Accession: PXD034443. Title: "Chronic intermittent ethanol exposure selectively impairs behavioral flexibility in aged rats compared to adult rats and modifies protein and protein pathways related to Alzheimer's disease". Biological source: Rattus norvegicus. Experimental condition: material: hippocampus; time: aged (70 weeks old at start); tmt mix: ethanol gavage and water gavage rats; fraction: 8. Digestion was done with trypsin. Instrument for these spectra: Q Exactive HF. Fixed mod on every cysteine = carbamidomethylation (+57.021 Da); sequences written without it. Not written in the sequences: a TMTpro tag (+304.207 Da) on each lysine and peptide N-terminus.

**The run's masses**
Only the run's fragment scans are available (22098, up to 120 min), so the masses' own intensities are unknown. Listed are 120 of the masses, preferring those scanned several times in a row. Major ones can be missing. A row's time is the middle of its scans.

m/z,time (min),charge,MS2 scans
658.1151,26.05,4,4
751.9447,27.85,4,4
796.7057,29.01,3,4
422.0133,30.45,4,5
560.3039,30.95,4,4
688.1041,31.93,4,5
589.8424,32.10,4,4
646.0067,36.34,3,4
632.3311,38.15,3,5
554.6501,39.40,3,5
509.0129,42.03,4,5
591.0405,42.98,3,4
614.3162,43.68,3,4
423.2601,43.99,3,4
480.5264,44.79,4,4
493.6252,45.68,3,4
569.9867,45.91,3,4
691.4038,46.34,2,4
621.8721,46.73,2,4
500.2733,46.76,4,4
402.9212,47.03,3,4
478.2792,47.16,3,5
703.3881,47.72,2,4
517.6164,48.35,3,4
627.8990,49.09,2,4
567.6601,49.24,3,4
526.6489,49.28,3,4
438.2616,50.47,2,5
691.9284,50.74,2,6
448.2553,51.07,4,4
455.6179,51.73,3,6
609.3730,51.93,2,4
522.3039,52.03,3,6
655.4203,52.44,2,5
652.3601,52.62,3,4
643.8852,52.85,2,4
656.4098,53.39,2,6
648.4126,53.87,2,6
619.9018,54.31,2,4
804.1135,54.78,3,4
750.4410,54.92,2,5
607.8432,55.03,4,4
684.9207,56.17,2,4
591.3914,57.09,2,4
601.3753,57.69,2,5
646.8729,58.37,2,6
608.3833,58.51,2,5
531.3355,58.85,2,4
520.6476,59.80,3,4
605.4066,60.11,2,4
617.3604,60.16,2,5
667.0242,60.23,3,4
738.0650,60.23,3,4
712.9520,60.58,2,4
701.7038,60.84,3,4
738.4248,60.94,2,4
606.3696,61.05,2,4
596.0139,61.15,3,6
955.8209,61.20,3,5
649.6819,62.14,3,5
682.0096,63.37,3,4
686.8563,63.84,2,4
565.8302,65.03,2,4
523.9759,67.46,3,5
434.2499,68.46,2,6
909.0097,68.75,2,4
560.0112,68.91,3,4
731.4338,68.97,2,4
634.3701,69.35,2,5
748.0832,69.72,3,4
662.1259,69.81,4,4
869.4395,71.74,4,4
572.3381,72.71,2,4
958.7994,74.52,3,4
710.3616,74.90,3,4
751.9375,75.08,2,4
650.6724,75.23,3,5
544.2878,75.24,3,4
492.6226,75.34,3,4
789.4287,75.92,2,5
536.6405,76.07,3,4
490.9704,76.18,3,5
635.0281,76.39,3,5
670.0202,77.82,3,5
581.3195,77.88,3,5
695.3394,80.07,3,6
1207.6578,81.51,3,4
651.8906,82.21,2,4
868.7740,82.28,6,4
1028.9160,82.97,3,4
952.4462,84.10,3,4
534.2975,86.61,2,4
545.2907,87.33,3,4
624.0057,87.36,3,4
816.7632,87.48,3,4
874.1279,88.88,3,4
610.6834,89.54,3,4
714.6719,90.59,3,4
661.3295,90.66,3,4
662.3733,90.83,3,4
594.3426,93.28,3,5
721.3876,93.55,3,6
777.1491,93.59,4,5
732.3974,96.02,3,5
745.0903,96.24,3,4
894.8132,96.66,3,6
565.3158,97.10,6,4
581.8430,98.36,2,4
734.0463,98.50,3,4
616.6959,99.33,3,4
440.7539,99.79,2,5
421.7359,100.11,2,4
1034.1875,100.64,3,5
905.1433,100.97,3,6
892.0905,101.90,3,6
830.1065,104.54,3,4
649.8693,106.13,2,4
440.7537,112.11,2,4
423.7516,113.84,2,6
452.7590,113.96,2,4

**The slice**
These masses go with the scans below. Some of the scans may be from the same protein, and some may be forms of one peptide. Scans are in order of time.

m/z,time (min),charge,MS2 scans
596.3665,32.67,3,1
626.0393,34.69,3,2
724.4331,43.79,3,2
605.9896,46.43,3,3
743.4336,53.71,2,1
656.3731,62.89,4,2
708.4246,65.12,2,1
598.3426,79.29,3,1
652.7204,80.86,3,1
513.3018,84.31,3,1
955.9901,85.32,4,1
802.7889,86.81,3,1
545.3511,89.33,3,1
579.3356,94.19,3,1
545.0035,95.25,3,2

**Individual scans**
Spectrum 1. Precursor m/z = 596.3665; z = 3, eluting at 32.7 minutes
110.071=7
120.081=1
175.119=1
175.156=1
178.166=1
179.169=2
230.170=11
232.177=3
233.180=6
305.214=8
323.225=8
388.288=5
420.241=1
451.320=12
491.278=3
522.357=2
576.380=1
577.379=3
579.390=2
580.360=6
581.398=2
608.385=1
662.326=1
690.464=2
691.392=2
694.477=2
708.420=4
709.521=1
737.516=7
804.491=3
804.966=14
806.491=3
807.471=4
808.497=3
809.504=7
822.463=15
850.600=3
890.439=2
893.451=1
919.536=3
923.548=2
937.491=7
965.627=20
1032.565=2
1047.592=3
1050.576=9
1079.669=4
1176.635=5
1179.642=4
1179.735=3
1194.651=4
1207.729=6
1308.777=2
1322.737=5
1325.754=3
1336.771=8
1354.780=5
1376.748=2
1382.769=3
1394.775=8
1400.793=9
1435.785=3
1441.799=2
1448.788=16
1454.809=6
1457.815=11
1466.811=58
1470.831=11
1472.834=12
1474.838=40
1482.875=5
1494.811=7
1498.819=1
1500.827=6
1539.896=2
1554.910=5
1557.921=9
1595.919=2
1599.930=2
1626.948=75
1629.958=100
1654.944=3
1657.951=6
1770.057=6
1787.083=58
Annotated peaks: 451.320 [y1 +K] | 580.360 [y2 +E] | 708.420 [y3 +Q] | 822.463 [y4 +N] | 937.491 [y5 +D] | 1050.576 [y6 +L] | 737.516 [b1 +K] | 850.600 [b2 +L] | 965.627 [b3 +D] | 1079.669 [b4 +N] | 1207.729 [b5 +Q] | 1336.771 [b6 +E] | 691.392 [y3-17] | 1032.565 [y6-18] | 709.521 [a1] | 1179.735 [a5] | 1308.777 [a6] | 1787.083 [precursor] | 305.214 [intact tag]
Sequence: KLDNQEK
ID confidence: very likely, 90%
Runners-up: nothing close
Source protein: ATP-dependent DNA/RNA helicase DHX36 (Dhx36, D4A2Z8)

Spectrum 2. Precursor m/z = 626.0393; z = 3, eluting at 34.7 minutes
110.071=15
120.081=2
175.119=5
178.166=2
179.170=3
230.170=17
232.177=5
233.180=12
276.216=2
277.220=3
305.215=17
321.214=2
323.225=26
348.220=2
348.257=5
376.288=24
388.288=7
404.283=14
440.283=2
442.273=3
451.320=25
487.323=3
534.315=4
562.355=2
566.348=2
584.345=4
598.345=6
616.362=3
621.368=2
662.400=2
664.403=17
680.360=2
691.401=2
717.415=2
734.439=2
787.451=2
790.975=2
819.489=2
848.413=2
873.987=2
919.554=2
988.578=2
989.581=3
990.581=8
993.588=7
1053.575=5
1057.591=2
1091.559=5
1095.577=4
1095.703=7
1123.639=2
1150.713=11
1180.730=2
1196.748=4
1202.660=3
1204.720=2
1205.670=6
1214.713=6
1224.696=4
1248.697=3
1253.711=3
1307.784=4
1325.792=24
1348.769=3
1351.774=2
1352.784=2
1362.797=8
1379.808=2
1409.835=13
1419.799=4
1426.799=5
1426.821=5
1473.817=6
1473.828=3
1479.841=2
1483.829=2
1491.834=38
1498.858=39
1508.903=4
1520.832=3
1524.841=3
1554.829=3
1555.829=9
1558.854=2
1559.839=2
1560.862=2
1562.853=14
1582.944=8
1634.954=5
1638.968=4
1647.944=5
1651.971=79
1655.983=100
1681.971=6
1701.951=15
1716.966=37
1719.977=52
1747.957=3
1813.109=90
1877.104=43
Annotated peaks: 451.320 [y1 +K] | 566.348 [y2 +D] | 1095.703 [y4 +KP] | 1196.748 [y5 +T] | 1325.792 [y6 +E] | 404.283 [b1 +V] | 680.360 [b3 +M[Oxidation]E] | 1307.784 [y6-18] | 487.323 [b2-64] | 616.362 [b3-64] | 717.415 [b4-64] | 376.288 [a1] | 305.215 [intact tag]
Sequence: VM[Oxidation]ETKPDK
ID confidence: very likely, 90%
Runners-up: nothing close
Source protein: Ubiquitin recognition factor in ER-associated degradation protein 1 (Ufd1, Q9ES53)

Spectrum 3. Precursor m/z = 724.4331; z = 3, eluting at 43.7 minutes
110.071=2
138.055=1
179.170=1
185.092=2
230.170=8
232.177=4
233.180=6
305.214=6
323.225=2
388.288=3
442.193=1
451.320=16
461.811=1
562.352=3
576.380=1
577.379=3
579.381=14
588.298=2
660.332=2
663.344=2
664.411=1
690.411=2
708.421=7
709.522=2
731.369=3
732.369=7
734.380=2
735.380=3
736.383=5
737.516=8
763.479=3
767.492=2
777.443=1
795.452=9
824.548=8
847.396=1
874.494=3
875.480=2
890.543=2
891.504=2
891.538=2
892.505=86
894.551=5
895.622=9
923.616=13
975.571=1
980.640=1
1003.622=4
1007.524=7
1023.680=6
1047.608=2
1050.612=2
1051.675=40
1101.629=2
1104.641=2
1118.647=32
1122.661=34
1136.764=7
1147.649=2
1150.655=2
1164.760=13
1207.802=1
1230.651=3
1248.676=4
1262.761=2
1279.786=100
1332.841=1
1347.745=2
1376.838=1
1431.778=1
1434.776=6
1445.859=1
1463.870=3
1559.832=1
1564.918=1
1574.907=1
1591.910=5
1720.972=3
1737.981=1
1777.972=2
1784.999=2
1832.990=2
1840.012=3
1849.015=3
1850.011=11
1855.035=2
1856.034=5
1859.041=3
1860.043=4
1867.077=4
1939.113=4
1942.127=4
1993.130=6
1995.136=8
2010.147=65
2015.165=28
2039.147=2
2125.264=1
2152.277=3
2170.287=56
Annotated peaks: 451.320 [y1 +K] | 579.381 [y2 +Q] | 708.421 [y3 +E] | 795.452 [y4 +S] | 892.505 [y5 +P] | 1007.524 [y6 +D] | 1248.676 [y8 +QI] | 1347.745 [y9 +V] | 1434.776 [y10 +S] | 737.516 [b1 +K] | 824.548 [b2 +S] | 923.616 [b3 +V] | 1051.675 [b4 +Q] | 1164.760 [b5 +I] | 1279.786 [b6 +D] | 1376.838 [b7 +P] | 1463.870 [b8 +S] | 1720.972 [b10 +EQ] | 562.352 [y2-17] | 690.411 [y3-18] | 777.443 [y4-18] | 874.494 [y5-18] | 875.480 [y5-17] | 1262.761 [b6-17] | 1445.859 [b8-18] | 1574.907 [b9-18] | 709.522 [a1] | 895.622 [a3] | 1023.680 [a4] | 1136.764 [a5] | 185.092 [int PS] | 442.193 [int PSEQ] | 305.214 [intact tag]
Sequence: KSVQIDPSEQK
ID confidence: near certain, 99%
Runners-up: nothing close
Source protein: Ankyrin repeat and sterile alpha motif domain-containing protein 1B (Anks1b, P0C6S7)

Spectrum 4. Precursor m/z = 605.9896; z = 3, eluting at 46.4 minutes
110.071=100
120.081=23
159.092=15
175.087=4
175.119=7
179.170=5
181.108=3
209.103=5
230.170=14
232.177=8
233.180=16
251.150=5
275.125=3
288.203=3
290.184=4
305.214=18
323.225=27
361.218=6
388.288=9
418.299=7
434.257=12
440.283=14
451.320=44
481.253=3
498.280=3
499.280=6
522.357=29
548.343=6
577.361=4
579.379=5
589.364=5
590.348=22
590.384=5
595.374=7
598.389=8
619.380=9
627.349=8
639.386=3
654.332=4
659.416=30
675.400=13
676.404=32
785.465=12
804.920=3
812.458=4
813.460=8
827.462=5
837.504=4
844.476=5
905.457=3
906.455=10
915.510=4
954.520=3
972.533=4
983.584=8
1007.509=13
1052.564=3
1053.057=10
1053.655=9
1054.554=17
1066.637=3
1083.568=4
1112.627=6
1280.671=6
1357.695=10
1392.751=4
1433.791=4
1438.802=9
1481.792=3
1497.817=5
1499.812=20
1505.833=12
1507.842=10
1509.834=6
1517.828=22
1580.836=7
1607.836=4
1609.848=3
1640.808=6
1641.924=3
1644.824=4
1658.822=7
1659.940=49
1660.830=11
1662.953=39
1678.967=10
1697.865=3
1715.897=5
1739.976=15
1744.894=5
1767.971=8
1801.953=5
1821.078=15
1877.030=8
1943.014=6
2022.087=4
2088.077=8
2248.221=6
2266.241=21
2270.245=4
Annotated peaks: no ion series assigned
Sequence: none found

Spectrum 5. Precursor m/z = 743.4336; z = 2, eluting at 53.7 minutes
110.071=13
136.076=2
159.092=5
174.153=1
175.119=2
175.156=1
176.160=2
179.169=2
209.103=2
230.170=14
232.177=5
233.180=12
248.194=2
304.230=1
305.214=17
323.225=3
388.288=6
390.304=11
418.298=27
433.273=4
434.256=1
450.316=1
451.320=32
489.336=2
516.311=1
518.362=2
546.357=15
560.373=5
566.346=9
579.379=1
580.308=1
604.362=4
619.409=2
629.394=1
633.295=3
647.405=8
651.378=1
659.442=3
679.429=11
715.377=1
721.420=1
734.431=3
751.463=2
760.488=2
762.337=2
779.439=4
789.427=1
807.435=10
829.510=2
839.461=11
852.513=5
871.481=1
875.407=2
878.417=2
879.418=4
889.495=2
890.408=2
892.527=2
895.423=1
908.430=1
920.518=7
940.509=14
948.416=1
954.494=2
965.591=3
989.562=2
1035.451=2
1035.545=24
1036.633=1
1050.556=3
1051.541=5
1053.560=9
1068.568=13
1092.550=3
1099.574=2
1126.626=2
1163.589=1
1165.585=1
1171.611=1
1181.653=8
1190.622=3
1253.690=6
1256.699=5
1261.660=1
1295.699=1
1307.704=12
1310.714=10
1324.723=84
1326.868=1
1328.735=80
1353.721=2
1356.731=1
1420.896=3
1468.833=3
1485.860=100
Annotated peaks: 451.320 [y1 +K] | 566.346 [y2 +D] | 679.429 [y3 +L] | 839.461 [y4 +C] | 940.509 [y5 +T] | 1068.568 [y6 +Q] | 418.298 [b1 +L] | 546.357 [b2 +Q] | 647.405 [b3 +T] | 807.435 [b4 +C] | 920.518 [b5 +L] | 1035.545 [b6 +D] | 1050.556 [y6-18] | 1051.541 [y6-17] | 629.394 [b3-18] | 789.427 [b4-18] | 390.304 [a1] | 518.362 [a2] | 619.409 [a3] | 779.439 [a4] | 892.527 [a5] | 734.431 [precursor-18^2] | 1485.860 [precursor] | 305.214 [intact tag]
Sequence: LQTCLDK
ID confidence: near certain, 99%
Runners-up: nothing close
Source protein: RCG37902 (Lrrc8b, A6K5Q4)

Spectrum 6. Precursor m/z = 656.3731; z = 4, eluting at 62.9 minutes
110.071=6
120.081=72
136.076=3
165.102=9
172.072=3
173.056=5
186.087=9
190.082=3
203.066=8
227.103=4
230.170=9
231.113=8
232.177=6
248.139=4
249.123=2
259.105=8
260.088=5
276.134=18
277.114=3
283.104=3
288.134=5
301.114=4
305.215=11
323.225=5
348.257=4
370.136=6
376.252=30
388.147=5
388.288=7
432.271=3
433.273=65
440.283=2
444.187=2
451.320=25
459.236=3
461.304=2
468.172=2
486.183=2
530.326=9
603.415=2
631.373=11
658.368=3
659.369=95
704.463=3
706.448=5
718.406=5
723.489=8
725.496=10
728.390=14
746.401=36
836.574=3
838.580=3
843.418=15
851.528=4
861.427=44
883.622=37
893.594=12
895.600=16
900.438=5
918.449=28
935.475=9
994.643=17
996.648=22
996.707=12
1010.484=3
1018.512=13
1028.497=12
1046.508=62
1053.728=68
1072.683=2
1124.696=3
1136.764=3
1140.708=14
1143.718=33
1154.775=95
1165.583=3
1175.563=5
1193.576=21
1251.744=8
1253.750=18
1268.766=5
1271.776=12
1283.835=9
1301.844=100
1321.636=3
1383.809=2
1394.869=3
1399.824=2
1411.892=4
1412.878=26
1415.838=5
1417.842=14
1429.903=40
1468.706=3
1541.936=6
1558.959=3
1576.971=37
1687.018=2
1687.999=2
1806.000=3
Annotated peaks: 451.320 [y1 +K] | 883.622 [y2 +K] | 996.707 [y3 +I] | 1053.728 [y4 +G] | 1154.775 [y5 +T] | 1301.844 [y6 +F] | 1429.903 [y7 +Q] | 1576.971 [y8 +F] | 376.252 [b1 +A] | 433.273 [b2 +G] | 530.326 [b3 +P] | 659.369 [b4 +E] | 746.401 [b5 +S] | 861.427 [b6 +D] | 918.449 [b7 +G] | 1046.508 [b8 +Q] | 1193.576 [b9 +F] | 1321.636 [b10 +Q] | 1468.706 [b11 +F] | 1136.764 [y5-18] | 1283.835 [y6-18] | 1411.892 [y7-18] | 1412.878 [y7-17] | 706.448 [y7-18^2] | 1558.959 [y8-18] | 1687.018 [y9-18] | 1687.999 [y9-17] | 728.390 [b5-18] | 843.418 [b6-18] | 900.438 [b7-18] | 1028.497 [b8-18] | 1175.563 [b9-18] | 348.257 [a1] | 631.373 [a4] | 718.406 [a5] | 1018.512 [a8] | 1165.583 [a9] | 173.056 [int DG] | 186.087 [int GQ] | 203.066 [int SD] | 227.103 [int PE] | 231.113 [int FT-18] | 248.139 [int QF-28] | 249.123 [int FT] | 260.088 [int SDG] | 276.134 [int QF] | 301.114 [int DGQ] | 388.147 [int SDGQ] | 486.183 [int PESDG] | 603.415 [int GIK] | 704.463 [int TGIK] | 120.081 [imm(F)] | 305.215 [intact tag]
Sequence: AGPESDGQFQFTGIKK
ID confidence: near certain, 99%
Runners-up: nothing close
Source protein: ATP synthase F(0) complex subunit k, mitochondrial (Atp5mk, Q9JJW3)

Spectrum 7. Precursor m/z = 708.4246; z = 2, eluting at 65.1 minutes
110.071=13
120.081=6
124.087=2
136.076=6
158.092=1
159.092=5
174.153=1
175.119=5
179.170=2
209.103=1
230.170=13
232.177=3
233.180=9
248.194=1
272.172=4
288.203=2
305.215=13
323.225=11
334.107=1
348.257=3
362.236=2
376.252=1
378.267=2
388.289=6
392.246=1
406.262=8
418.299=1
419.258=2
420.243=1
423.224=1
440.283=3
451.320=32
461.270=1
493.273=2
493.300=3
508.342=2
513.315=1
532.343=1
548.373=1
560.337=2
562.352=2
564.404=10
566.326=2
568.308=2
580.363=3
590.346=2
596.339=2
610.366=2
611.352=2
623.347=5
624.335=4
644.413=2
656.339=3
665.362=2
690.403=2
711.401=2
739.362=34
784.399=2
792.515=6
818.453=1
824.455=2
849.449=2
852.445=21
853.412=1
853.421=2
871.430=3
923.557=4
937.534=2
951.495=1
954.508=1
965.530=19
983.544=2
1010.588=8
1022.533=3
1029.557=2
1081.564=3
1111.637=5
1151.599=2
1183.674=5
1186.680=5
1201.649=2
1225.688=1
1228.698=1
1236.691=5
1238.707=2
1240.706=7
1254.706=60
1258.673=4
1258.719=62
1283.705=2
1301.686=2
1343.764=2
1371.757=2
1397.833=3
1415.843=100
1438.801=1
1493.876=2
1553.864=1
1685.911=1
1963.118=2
Annotated peaks: 451.320 [y1 +K] | 564.404 [y2 +L] | 792.515 [y4 +DL] | 923.557 [y5 +M] | 1010.588 [y6 +S] | 406.262 [b1 +T] | 624.335 [b3 +SM] | 739.362 [b4 +D] | 852.445 [b5 +L] | 965.530 [b6 +L] | 378.267 [a1] | 596.339 [a3] | 824.455 [a5] | 937.534 [a6] | 1415.843 [precursor] | 334.107 [int SMD] | 305.215 [intact tag]
Sequence: TSMDLLK
ID confidence: very likely, 90%
Runners-up: TSMDILK (long shot, 5%)
Source protein: Ankyrin repeat and sterile alpha motif domain-containing protein 1B (Anks1b, P0C6S7)

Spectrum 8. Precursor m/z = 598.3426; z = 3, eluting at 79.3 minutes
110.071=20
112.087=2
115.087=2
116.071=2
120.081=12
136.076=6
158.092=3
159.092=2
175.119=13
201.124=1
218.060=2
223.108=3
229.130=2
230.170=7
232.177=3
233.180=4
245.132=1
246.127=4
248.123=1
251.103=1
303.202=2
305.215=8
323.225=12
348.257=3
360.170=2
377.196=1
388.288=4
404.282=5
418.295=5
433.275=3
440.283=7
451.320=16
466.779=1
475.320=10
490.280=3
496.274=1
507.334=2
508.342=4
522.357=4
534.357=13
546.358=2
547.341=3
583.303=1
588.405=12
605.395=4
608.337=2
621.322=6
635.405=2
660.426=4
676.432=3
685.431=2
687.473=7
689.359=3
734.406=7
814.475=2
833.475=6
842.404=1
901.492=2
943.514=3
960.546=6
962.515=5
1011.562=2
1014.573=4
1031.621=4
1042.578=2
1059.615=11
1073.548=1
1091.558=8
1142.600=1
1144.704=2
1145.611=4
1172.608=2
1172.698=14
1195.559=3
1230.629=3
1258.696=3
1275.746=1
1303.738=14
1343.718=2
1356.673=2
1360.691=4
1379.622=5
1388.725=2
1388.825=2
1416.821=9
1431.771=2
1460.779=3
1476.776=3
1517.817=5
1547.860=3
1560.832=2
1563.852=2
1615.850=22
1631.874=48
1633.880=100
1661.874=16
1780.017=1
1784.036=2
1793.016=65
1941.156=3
Annotated peaks: 175.119 [y1 +R] | 377.196 [y3 +MA] | 490.280 [y4 +L] | 621.322 [y5 +M] | 734.406 [y6 +L] | 833.475 [y7 +V] | 962.515 [y8 +E] | 1091.558 [y9 +E] | 1431.771 [y12 +ALR] | 433.275 [b2 +GA] | 546.358 [b3 +L] | 960.546 [b6 +REE] | 1059.615 [b7 +V] | 1172.698 [b8 +L] | 1303.738 [b9 +M] | 1416.821 [b10 +L] | 1547.860 [b11 +M] | 158.092 [y1-17] | 229.130 [y2-17] | 360.170 [y3-17] | 1073.548 [y9-18] | 1230.629 [y10-17] | 1343.718 [y11-17] | 685.431 [b4-17] | 814.475 [b5-17] | 943.514 [b6-17] | 1042.578 [b7-17] | 1031.621 [a7] | 1144.704 [a8] | 1275.746 [a9] | 1388.825 [a10] | 1793.016 [precursor] | 112.087 [imm(R-17)] | 305.215 [intact tag]
Sequence: GALREEVLMLMAR
ID confidence: near certain, 99%
Runners-up: nothing close
Source protein: Small ribosomal subunit protein mS39 (Ptcd3, A0A8I6ANU2)

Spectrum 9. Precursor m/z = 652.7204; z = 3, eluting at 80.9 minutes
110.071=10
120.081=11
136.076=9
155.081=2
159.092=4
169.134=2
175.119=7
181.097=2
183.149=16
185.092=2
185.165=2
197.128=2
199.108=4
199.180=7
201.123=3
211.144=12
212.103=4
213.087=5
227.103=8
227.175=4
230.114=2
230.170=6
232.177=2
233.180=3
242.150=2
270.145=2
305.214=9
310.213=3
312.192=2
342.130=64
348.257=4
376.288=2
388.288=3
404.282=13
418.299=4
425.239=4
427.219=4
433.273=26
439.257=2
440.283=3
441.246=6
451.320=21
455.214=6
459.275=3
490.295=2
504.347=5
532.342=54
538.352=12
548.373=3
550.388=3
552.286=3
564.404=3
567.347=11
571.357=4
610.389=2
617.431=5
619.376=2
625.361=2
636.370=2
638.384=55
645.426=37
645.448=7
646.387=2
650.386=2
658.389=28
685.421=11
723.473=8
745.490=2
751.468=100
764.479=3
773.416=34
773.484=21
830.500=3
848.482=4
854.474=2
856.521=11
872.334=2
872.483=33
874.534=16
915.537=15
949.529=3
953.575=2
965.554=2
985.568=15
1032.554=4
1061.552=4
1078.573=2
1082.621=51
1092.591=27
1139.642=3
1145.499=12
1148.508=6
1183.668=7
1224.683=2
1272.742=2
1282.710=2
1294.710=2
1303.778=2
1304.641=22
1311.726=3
Annotated peaks: 175.119 [y1 +R] | 571.357 [y5] | 658.389 [y6 +S] | 773.416 [y7 +D] | 872.483 [y8 +V] | 985.568 [y9 +L] | 1082.621 [y10 +P] | 1183.668 [y11 +T] | 1311.726 [y12 +Q] | 433.273 [b1 +Q] | 532.342 [b2 +V] | 645.426 [b3 +I] | 773.484 [b4 +Q] | 874.534 [b5 +T] | 441.246 [y4-17] | 854.474 [y8-18] | 1294.710 [y12-17] | 856.521 [b5-18] | 953.575 [b6-18] | 504.347 [a2] | 617.431 [a3] | 745.490 [a4] | 310.213 [int PLV] | 312.192 [int TPL] | 425.239 [int PLVD] | 305.214 [intact tag]
Sequence: QVIQTPLVDSLPVSR
ID confidence: near certain, 99%
Runners-up: nothing close
Source protein: SET binding factor 1 (Sbf1, M0RAP5)

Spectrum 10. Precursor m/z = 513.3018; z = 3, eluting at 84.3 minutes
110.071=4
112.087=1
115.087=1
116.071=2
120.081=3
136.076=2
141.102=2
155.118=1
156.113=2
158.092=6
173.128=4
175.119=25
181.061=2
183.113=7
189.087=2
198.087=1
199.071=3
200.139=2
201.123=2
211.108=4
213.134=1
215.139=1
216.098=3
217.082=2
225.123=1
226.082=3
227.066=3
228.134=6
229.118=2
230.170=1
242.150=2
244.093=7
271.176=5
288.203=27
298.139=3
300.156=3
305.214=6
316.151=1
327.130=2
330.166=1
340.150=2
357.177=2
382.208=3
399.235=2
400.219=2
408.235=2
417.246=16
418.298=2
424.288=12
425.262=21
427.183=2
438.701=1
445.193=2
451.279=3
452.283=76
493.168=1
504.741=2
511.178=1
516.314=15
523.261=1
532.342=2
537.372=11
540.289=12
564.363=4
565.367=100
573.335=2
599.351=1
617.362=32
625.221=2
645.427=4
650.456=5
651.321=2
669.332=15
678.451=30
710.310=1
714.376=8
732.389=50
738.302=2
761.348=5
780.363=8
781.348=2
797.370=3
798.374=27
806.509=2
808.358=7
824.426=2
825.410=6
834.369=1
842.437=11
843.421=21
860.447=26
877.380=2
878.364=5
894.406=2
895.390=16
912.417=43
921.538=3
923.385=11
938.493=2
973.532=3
Annotated peaks: 175.119 [y1 +R] | 288.203 [y2 +L] | 417.246 [y3 +E] | 516.314 [y4 +V] | 617.362 [y5 +T] | 732.389 [y6 +D] | 860.447 [y7 +Q] | 973.532 [y8 +L] | 452.283 [b1 +F] | 565.367 [b2 +L] | 678.451 [b3 +L] | 806.509 [b4 +Q] | 921.538 [b5 +D] | 158.092 [y1-17] | 271.176 [y2-17] | 399.235 [y3-18] | 400.219 [y3-17] | 599.351 [y5-18] | 714.376 [y6-18] | 842.437 [y7-18] | 843.421 [y7-17] | 424.288 [a1] | 537.372 [a2] | 650.456 [a3] | 173.128 [int TV-28] | 183.113 [int TV-18] | 189.087 [int DT-28] | 199.071 [int DT-18] | 201.123 [int TV] | 211.108 [int VE-18] | 216.098 [int QD-28] | 217.082 [int DT] | 229.118 [int VE] | 242.150 [int LQ] | 244.093 [int QD] | 298.139 [int DTV-18] | 316.151 [int DTV] | 330.166 [int TVE] | 357.177 [int LQD] | 445.193 [int DTVE] | 112.087 [imm(R-17)] | 120.081 [imm(F)] | 305.214 [intact tag]
Sequence: FLLQDTVELR
ID confidence: near certain, 99%
Runners-up: nothing close
Source protein: Eukaryotic translation initiation factor 4 gamma 2 (Eif4g2, A0ABZ3NNC4)

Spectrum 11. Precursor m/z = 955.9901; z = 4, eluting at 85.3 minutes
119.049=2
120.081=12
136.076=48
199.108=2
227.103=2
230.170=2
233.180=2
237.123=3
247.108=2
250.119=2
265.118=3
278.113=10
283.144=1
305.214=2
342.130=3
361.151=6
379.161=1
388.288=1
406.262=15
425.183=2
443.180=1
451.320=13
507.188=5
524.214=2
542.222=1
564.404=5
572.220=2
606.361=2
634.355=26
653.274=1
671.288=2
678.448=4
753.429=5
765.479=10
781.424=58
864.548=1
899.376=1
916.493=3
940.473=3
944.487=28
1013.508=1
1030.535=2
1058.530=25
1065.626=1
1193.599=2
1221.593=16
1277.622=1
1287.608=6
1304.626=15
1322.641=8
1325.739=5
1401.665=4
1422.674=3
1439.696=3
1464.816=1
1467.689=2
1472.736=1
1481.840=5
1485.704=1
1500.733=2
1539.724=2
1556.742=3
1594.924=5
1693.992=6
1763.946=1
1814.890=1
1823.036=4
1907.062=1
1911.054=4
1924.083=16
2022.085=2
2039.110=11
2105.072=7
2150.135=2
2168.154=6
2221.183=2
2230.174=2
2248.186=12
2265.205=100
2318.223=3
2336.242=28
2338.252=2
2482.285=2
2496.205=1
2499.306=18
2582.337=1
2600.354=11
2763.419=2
Annotated peaks: 451.320 [y1 +K] | 564.404 [y2 +L] | 678.448 [y3 +N] | 765.479 [y4 +S] | 864.548 [y5 +V] | 1065.626 [y7 +SN] | 1325.739 [y9 +PY] | 1481.840 [y10 +R] | 1594.924 [y11 +L] | 1693.992 [y12 +V] | 1823.036 [y13 +E] | 1924.083 [y14 +T] | 2039.110 [y15 +D] | 2168.154 [y16 +E] | 2265.205 [y17 +P] | 2336.242 [y18 +A] | 2499.306 [y19 +Y] | 2600.354 [y20 +T] | 2763.419 [y21 +Y] | 406.262 [b1 +T] | 634.355 [b3 +PM] | 781.424 [b4 +F] | 944.487 [b5 +Y] | 1058.530 [b6 +N] | 1221.593 [b7 +Y] | 1322.641 [b8 +T] | 1485.704 [b9 +Y] | 1556.742 [b10 +A] | 2496.205 [b18] | 1464.816 [y10-17] | 1907.062 [y14-17] | 2022.085 [y15-17] | 2150.135 [y16-18] | 2248.186 [y17-17] | 2318.223 [y18-18] | 2482.285 [y19-17] | 2582.337 [y20-18] | 1304.626 [b8-18] | 1467.689 [b9-18] | 1539.724 [b10-17] | 606.361 [a3] | 753.429 [a4] | 916.493 [a5] | 1030.535 [a6] | 1193.599 [a7] | 199.108 [int PE-28] | 227.103 [int PE] | 237.123 [int YT-28] | 247.108 [int YT-18] | 250.119 [int YN-28] | 265.118 [int YT] | 278.113 [int YN] | 342.130 [int PED] | 361.151 [int NYT-18] | 379.161 [int NYT] | 425.183 [int FYN] | 443.180 [int PEDT] | 542.222 [int YNYT] | 572.220 [int PEDTE] | 653.274 [int PMFYN] | 671.288 [int PEDTEV] | 120.081 [imm(F)] | 136.076 [imm(Y)] | 305.214 [intact tag]
Sequence: TPMFYNYTYAPEDTEVLRPYSNVSNLK
ID confidence: near certain, 99%
Runners-up: nothing close
Source protein: SET binding factor 1 (Sbf1, M0RAP5)

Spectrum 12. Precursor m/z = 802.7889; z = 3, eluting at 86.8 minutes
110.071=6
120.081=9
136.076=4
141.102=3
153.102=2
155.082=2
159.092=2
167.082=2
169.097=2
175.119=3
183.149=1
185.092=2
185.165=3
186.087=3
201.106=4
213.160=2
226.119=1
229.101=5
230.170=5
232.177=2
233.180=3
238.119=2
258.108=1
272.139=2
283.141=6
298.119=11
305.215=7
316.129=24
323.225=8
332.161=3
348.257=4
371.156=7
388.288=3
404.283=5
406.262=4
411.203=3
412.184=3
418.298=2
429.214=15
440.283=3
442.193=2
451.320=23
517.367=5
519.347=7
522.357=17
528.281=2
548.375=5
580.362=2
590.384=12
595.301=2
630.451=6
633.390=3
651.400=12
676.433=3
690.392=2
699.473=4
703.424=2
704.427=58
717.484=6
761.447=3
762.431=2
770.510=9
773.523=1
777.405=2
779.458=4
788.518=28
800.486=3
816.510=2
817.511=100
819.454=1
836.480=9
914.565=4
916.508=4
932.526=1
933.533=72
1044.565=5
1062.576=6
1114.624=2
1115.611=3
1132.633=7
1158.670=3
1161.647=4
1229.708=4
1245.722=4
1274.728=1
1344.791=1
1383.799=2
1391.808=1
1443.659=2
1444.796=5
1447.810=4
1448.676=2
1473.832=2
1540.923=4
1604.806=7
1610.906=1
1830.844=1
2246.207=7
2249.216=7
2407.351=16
Annotated peaks: 451.320 [y1 +K] | 522.357 [y2 +A] | 651.400 [y3 +E] | 779.458 [y4 +Q] | 836.480 [y5 +G] | 933.533 [y6 +P] | 1062.576 [y7 +E] | 1161.647 [y8 +V] | 1274.728 [y9 +I] | 406.262 [b1 +T] | 519.347 [b2 +L] | 590.384 [b3 +A] | 704.427 [b4 +N] | 817.511 [b5 +L] | 914.565 [b6 +P] | 1132.633 [b7 +W[Dioxidation]] | 1245.722 [b8 +I] | 1344.791 [b9 +V] | 1473.832 [b10 +E] | 633.390 [y3-18] | 761.447 [y4-18] | 762.431 [y4-17] | 819.454 [y5-17] | 916.508 [y6-17] | 1044.565 [y7-18] | 800.486 [b5-17] | 1114.624 [b7-18] | 1115.611 [b7-17] | 676.433 [a4] | 155.082 [int PG] | 185.165 [int IV-28] | 186.087 [int AN] | 213.160 [int IV] | 258.108 [int QE] | 283.141 [int PGQ] | 316.129 [int PW[Dioxidation]] | 332.161 [int W[Dioxidation]I] | 412.184 [int EPGQ] | 429.214 [int LPW[Dioxidation]] | 528.281 [int PW[Dioxidation]IV] | 159.092 [imm(W)] | 305.215 [intact tag]
Sequence: TLANLPW[Dioxidation]IVEPGQEAK
ID confidence: very likely, 90%
Runners-up: nothing close
Source protein: Ankyrin repeat and sterile alpha motif domain-containing protein 1B (Anks1b, P0C6S7)

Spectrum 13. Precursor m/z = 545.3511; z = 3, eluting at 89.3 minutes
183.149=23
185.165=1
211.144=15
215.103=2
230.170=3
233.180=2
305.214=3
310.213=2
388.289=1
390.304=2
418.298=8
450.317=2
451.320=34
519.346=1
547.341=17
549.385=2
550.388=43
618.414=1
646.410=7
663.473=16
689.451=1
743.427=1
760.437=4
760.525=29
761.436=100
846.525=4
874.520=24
Annotated peaks: 451.320 [y1 +K] | 550.388 [y2 +V] | 663.473 [y3 +L] | 760.525 [y4 +P] | 418.298 [b1 +L] | 547.341 [b2 +E] | 646.410 [b3 +V] | 761.436 [b4 +D] | 874.520 [b5 +I] | 743.427 [b4-18] | 390.304 [a1] | 519.346 [a2] | 618.414 [a3] | 846.525 [a5] | 183.149 [int IP-28] | 211.144 [int IP] | 215.103 [int VD] | 310.213 [int PLV] | 305.214 [intact tag]
Sequence: LEVDIPLVK
ID confidence: near certain, 99%
Runners-up: nothing close
Source protein: Eukaryotic translation initiation factor 4 gamma 2 (Eif4g2, A0ABZ3NNC4)

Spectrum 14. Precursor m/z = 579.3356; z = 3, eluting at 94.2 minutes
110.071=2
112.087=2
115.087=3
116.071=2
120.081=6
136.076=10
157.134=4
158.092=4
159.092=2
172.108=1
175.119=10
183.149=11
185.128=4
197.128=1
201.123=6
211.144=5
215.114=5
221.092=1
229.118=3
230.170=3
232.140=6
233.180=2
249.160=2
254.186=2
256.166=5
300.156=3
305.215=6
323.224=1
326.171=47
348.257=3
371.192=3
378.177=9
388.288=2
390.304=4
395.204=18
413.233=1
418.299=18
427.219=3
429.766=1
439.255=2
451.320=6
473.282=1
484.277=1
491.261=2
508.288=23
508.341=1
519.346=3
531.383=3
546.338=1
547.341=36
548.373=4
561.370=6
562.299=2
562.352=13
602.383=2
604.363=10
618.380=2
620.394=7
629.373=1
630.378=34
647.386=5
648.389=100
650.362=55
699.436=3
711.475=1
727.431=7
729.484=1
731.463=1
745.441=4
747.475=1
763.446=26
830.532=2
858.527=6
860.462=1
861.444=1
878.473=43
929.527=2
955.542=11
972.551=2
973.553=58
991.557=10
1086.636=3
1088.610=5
Annotated peaks: 175.119 [y1 +R] | 232.140 [y2 +G] | 395.204 [y3 +Y] | 508.288 [y4 +L] | 650.362 [y6 +AA] | 763.446 [y7 +L] | 878.473 [y8 +D] | 991.557 [y9 +L] | 1088.610 [y10 +P] | 418.299 [b1 +L] | 547.341 [b2 +E] | 648.389 [b3 +T] | 745.441 [b4 +P] | 858.527 [b5 +L] | 973.553 [b6 +D] | 1086.636 [b7 +L] | 158.092 [y1-17] | 215.114 [y2-17] | 378.177 [y3-17] | 491.261 [y4-17] | 562.299 [y5-17] | 860.462 [y8-18] | 861.444 [y8-17] | 630.378 [b3-18] | 727.431 [b4-18] | 955.542 [b6-18] | 390.304 [a1] | 519.346 [a2] | 620.394 [a3] | 830.532 [a5] | 157.134 [int LA-28] | 183.149 [int PL-28] | 185.128 [int LA] | 201.123 [int LD-28] | 211.144 [int PL] | 221.092 [int YG] | 229.118 [int LD] | 256.166 [int LAA] | 300.156 [int DLA] | 326.171 [int PLD] | 371.192 [int DLAA] | 427.219 [int TPLD] | 439.255 [int PLDL] | 112.087 [imm(R-17)] | 136.076 [imm(Y)] | 305.215 [intact tag]
Sequence: LETPLDLAALYGR
ID confidence: near certain, 99%
Runners-up: nothing close
Source protein: Ankyrin repeat and sterile alpha motif domain-containing protein 1B (Anks1b, P0C6S7)

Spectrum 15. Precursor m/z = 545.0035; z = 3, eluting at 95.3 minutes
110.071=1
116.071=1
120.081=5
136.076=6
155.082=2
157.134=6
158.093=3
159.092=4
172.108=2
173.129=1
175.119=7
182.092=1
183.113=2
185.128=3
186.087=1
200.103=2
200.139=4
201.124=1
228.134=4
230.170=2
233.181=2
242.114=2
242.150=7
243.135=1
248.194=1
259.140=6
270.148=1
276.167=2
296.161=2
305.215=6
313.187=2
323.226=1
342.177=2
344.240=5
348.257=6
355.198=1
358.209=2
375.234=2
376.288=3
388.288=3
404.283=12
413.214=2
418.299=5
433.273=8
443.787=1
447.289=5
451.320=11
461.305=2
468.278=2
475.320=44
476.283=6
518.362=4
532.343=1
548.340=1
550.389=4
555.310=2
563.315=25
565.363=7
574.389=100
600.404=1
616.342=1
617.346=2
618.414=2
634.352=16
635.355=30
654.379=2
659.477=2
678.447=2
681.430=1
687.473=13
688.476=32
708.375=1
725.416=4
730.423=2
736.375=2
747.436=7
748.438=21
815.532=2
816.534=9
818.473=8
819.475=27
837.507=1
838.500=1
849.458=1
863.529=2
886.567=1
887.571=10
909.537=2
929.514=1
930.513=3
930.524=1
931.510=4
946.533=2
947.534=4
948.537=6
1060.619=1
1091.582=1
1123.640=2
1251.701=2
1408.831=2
Annotated peaks: 175.119 [y1 +R] | 276.167 [y2 +T] | 375.234 [y3 +V] | 476.283 [y4 +T] | 563.315 [y5 +S] | 634.352 [y6 +A] | 747.436 [y7 +L] | 818.473 [y8 +A] | 946.533 [y9 +Q] | 404.283 [b1 +V] | 475.320 [b2 +A] | 574.389 [b3 +V] | 687.473 [b4 +L] | 815.532 [b5 +Q] | 886.567 [b6 +A] | 158.093 [y1-17] | 259.140 [y2-17] | 358.209 [y3-17] | 616.342 [y6-18] | 929.514 [y9-17] | 376.288 [a1] | 659.477 [a4] | 157.134 [int AL-28] | 172.108 [int QA-28] | 173.129 [int TV-28] | 183.113 [int TV-18] | 185.128 [int AL] | 200.103 [int QA] | 201.124 [int TV] | 242.150 [int LQ] | 313.187 [int LQA] | 305.215 [intact tag]
Sequence: VAVLQALASTVTR
ID confidence: near certain, 99%
Runners-up: nothing close
Source protein: Small ribosomal subunit protein mS39 (Ptcd3, A0A8I6ANU2)

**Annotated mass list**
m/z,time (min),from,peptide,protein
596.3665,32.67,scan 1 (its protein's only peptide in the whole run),KLDNQEK,Dhx36 (rests on one peptide)
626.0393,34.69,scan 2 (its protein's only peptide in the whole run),VM[Oxidation]ETKPDK,Ufd1 (rests on one peptide)
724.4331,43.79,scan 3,KSVQIDPSEQK,Anks1b
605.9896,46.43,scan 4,not assigned,-
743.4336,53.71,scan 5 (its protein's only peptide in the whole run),LQTCLDK,Lrrc8b (rests on one peptide)
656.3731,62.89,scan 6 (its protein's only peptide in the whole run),AGPESDGQFQFTGIKK,Atp5mk (rests on one peptide)
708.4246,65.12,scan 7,TSMDLLK,Anks1b
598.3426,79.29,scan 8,GALREEVLMLMAR,Ptcd3
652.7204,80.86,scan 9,QVIQTPLVDSLPVSR,Sbf1
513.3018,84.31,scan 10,FLLQDTVELR,Eif4g2
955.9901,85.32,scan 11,TPMFYNYTYAPEDTEVLRPYSNVSNLK,Sbf1
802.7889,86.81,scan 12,TLANLPW[Dioxidation]IVEPGQEAK,Anks1b
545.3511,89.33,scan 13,LEVDIPLVK,Eif4g2
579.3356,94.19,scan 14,LETPLDLAALYGR,Anks1b
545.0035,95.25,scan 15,VAVLQALASTVTR,Ptcd3

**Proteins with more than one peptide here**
- Scans 3, 7, 12 and 14: 4 peptides of Ankyrin repeat and sterile alpha motif domain-containing protein 1B (Anks1b, P0C6S7). These scans cover residues 161-173, 911-917 and 1222-1248 of its 1260 residues.
- Scans 8 and 15: 2 peptides of Small ribosomal subunit protein mS39 (Ptcd3, A0A8I6ANU2). These scans cover residues 93-105 and 548-560 of its 747 residues.
- Scans 9 and 11: 2 peptides of SET binding factor 1 (Sbf1, M0RAP5). These scans cover residues 194-208 and 1590-1616 of its 1893 residues.
- Scans 10 and 13: 2 peptides of Eukaryotic translation initiation factor 4 gamma 2 (Eif4g2, A0ABZ3NNC4). These scans cover residues 296-305 and 631-639 of its 906 residues.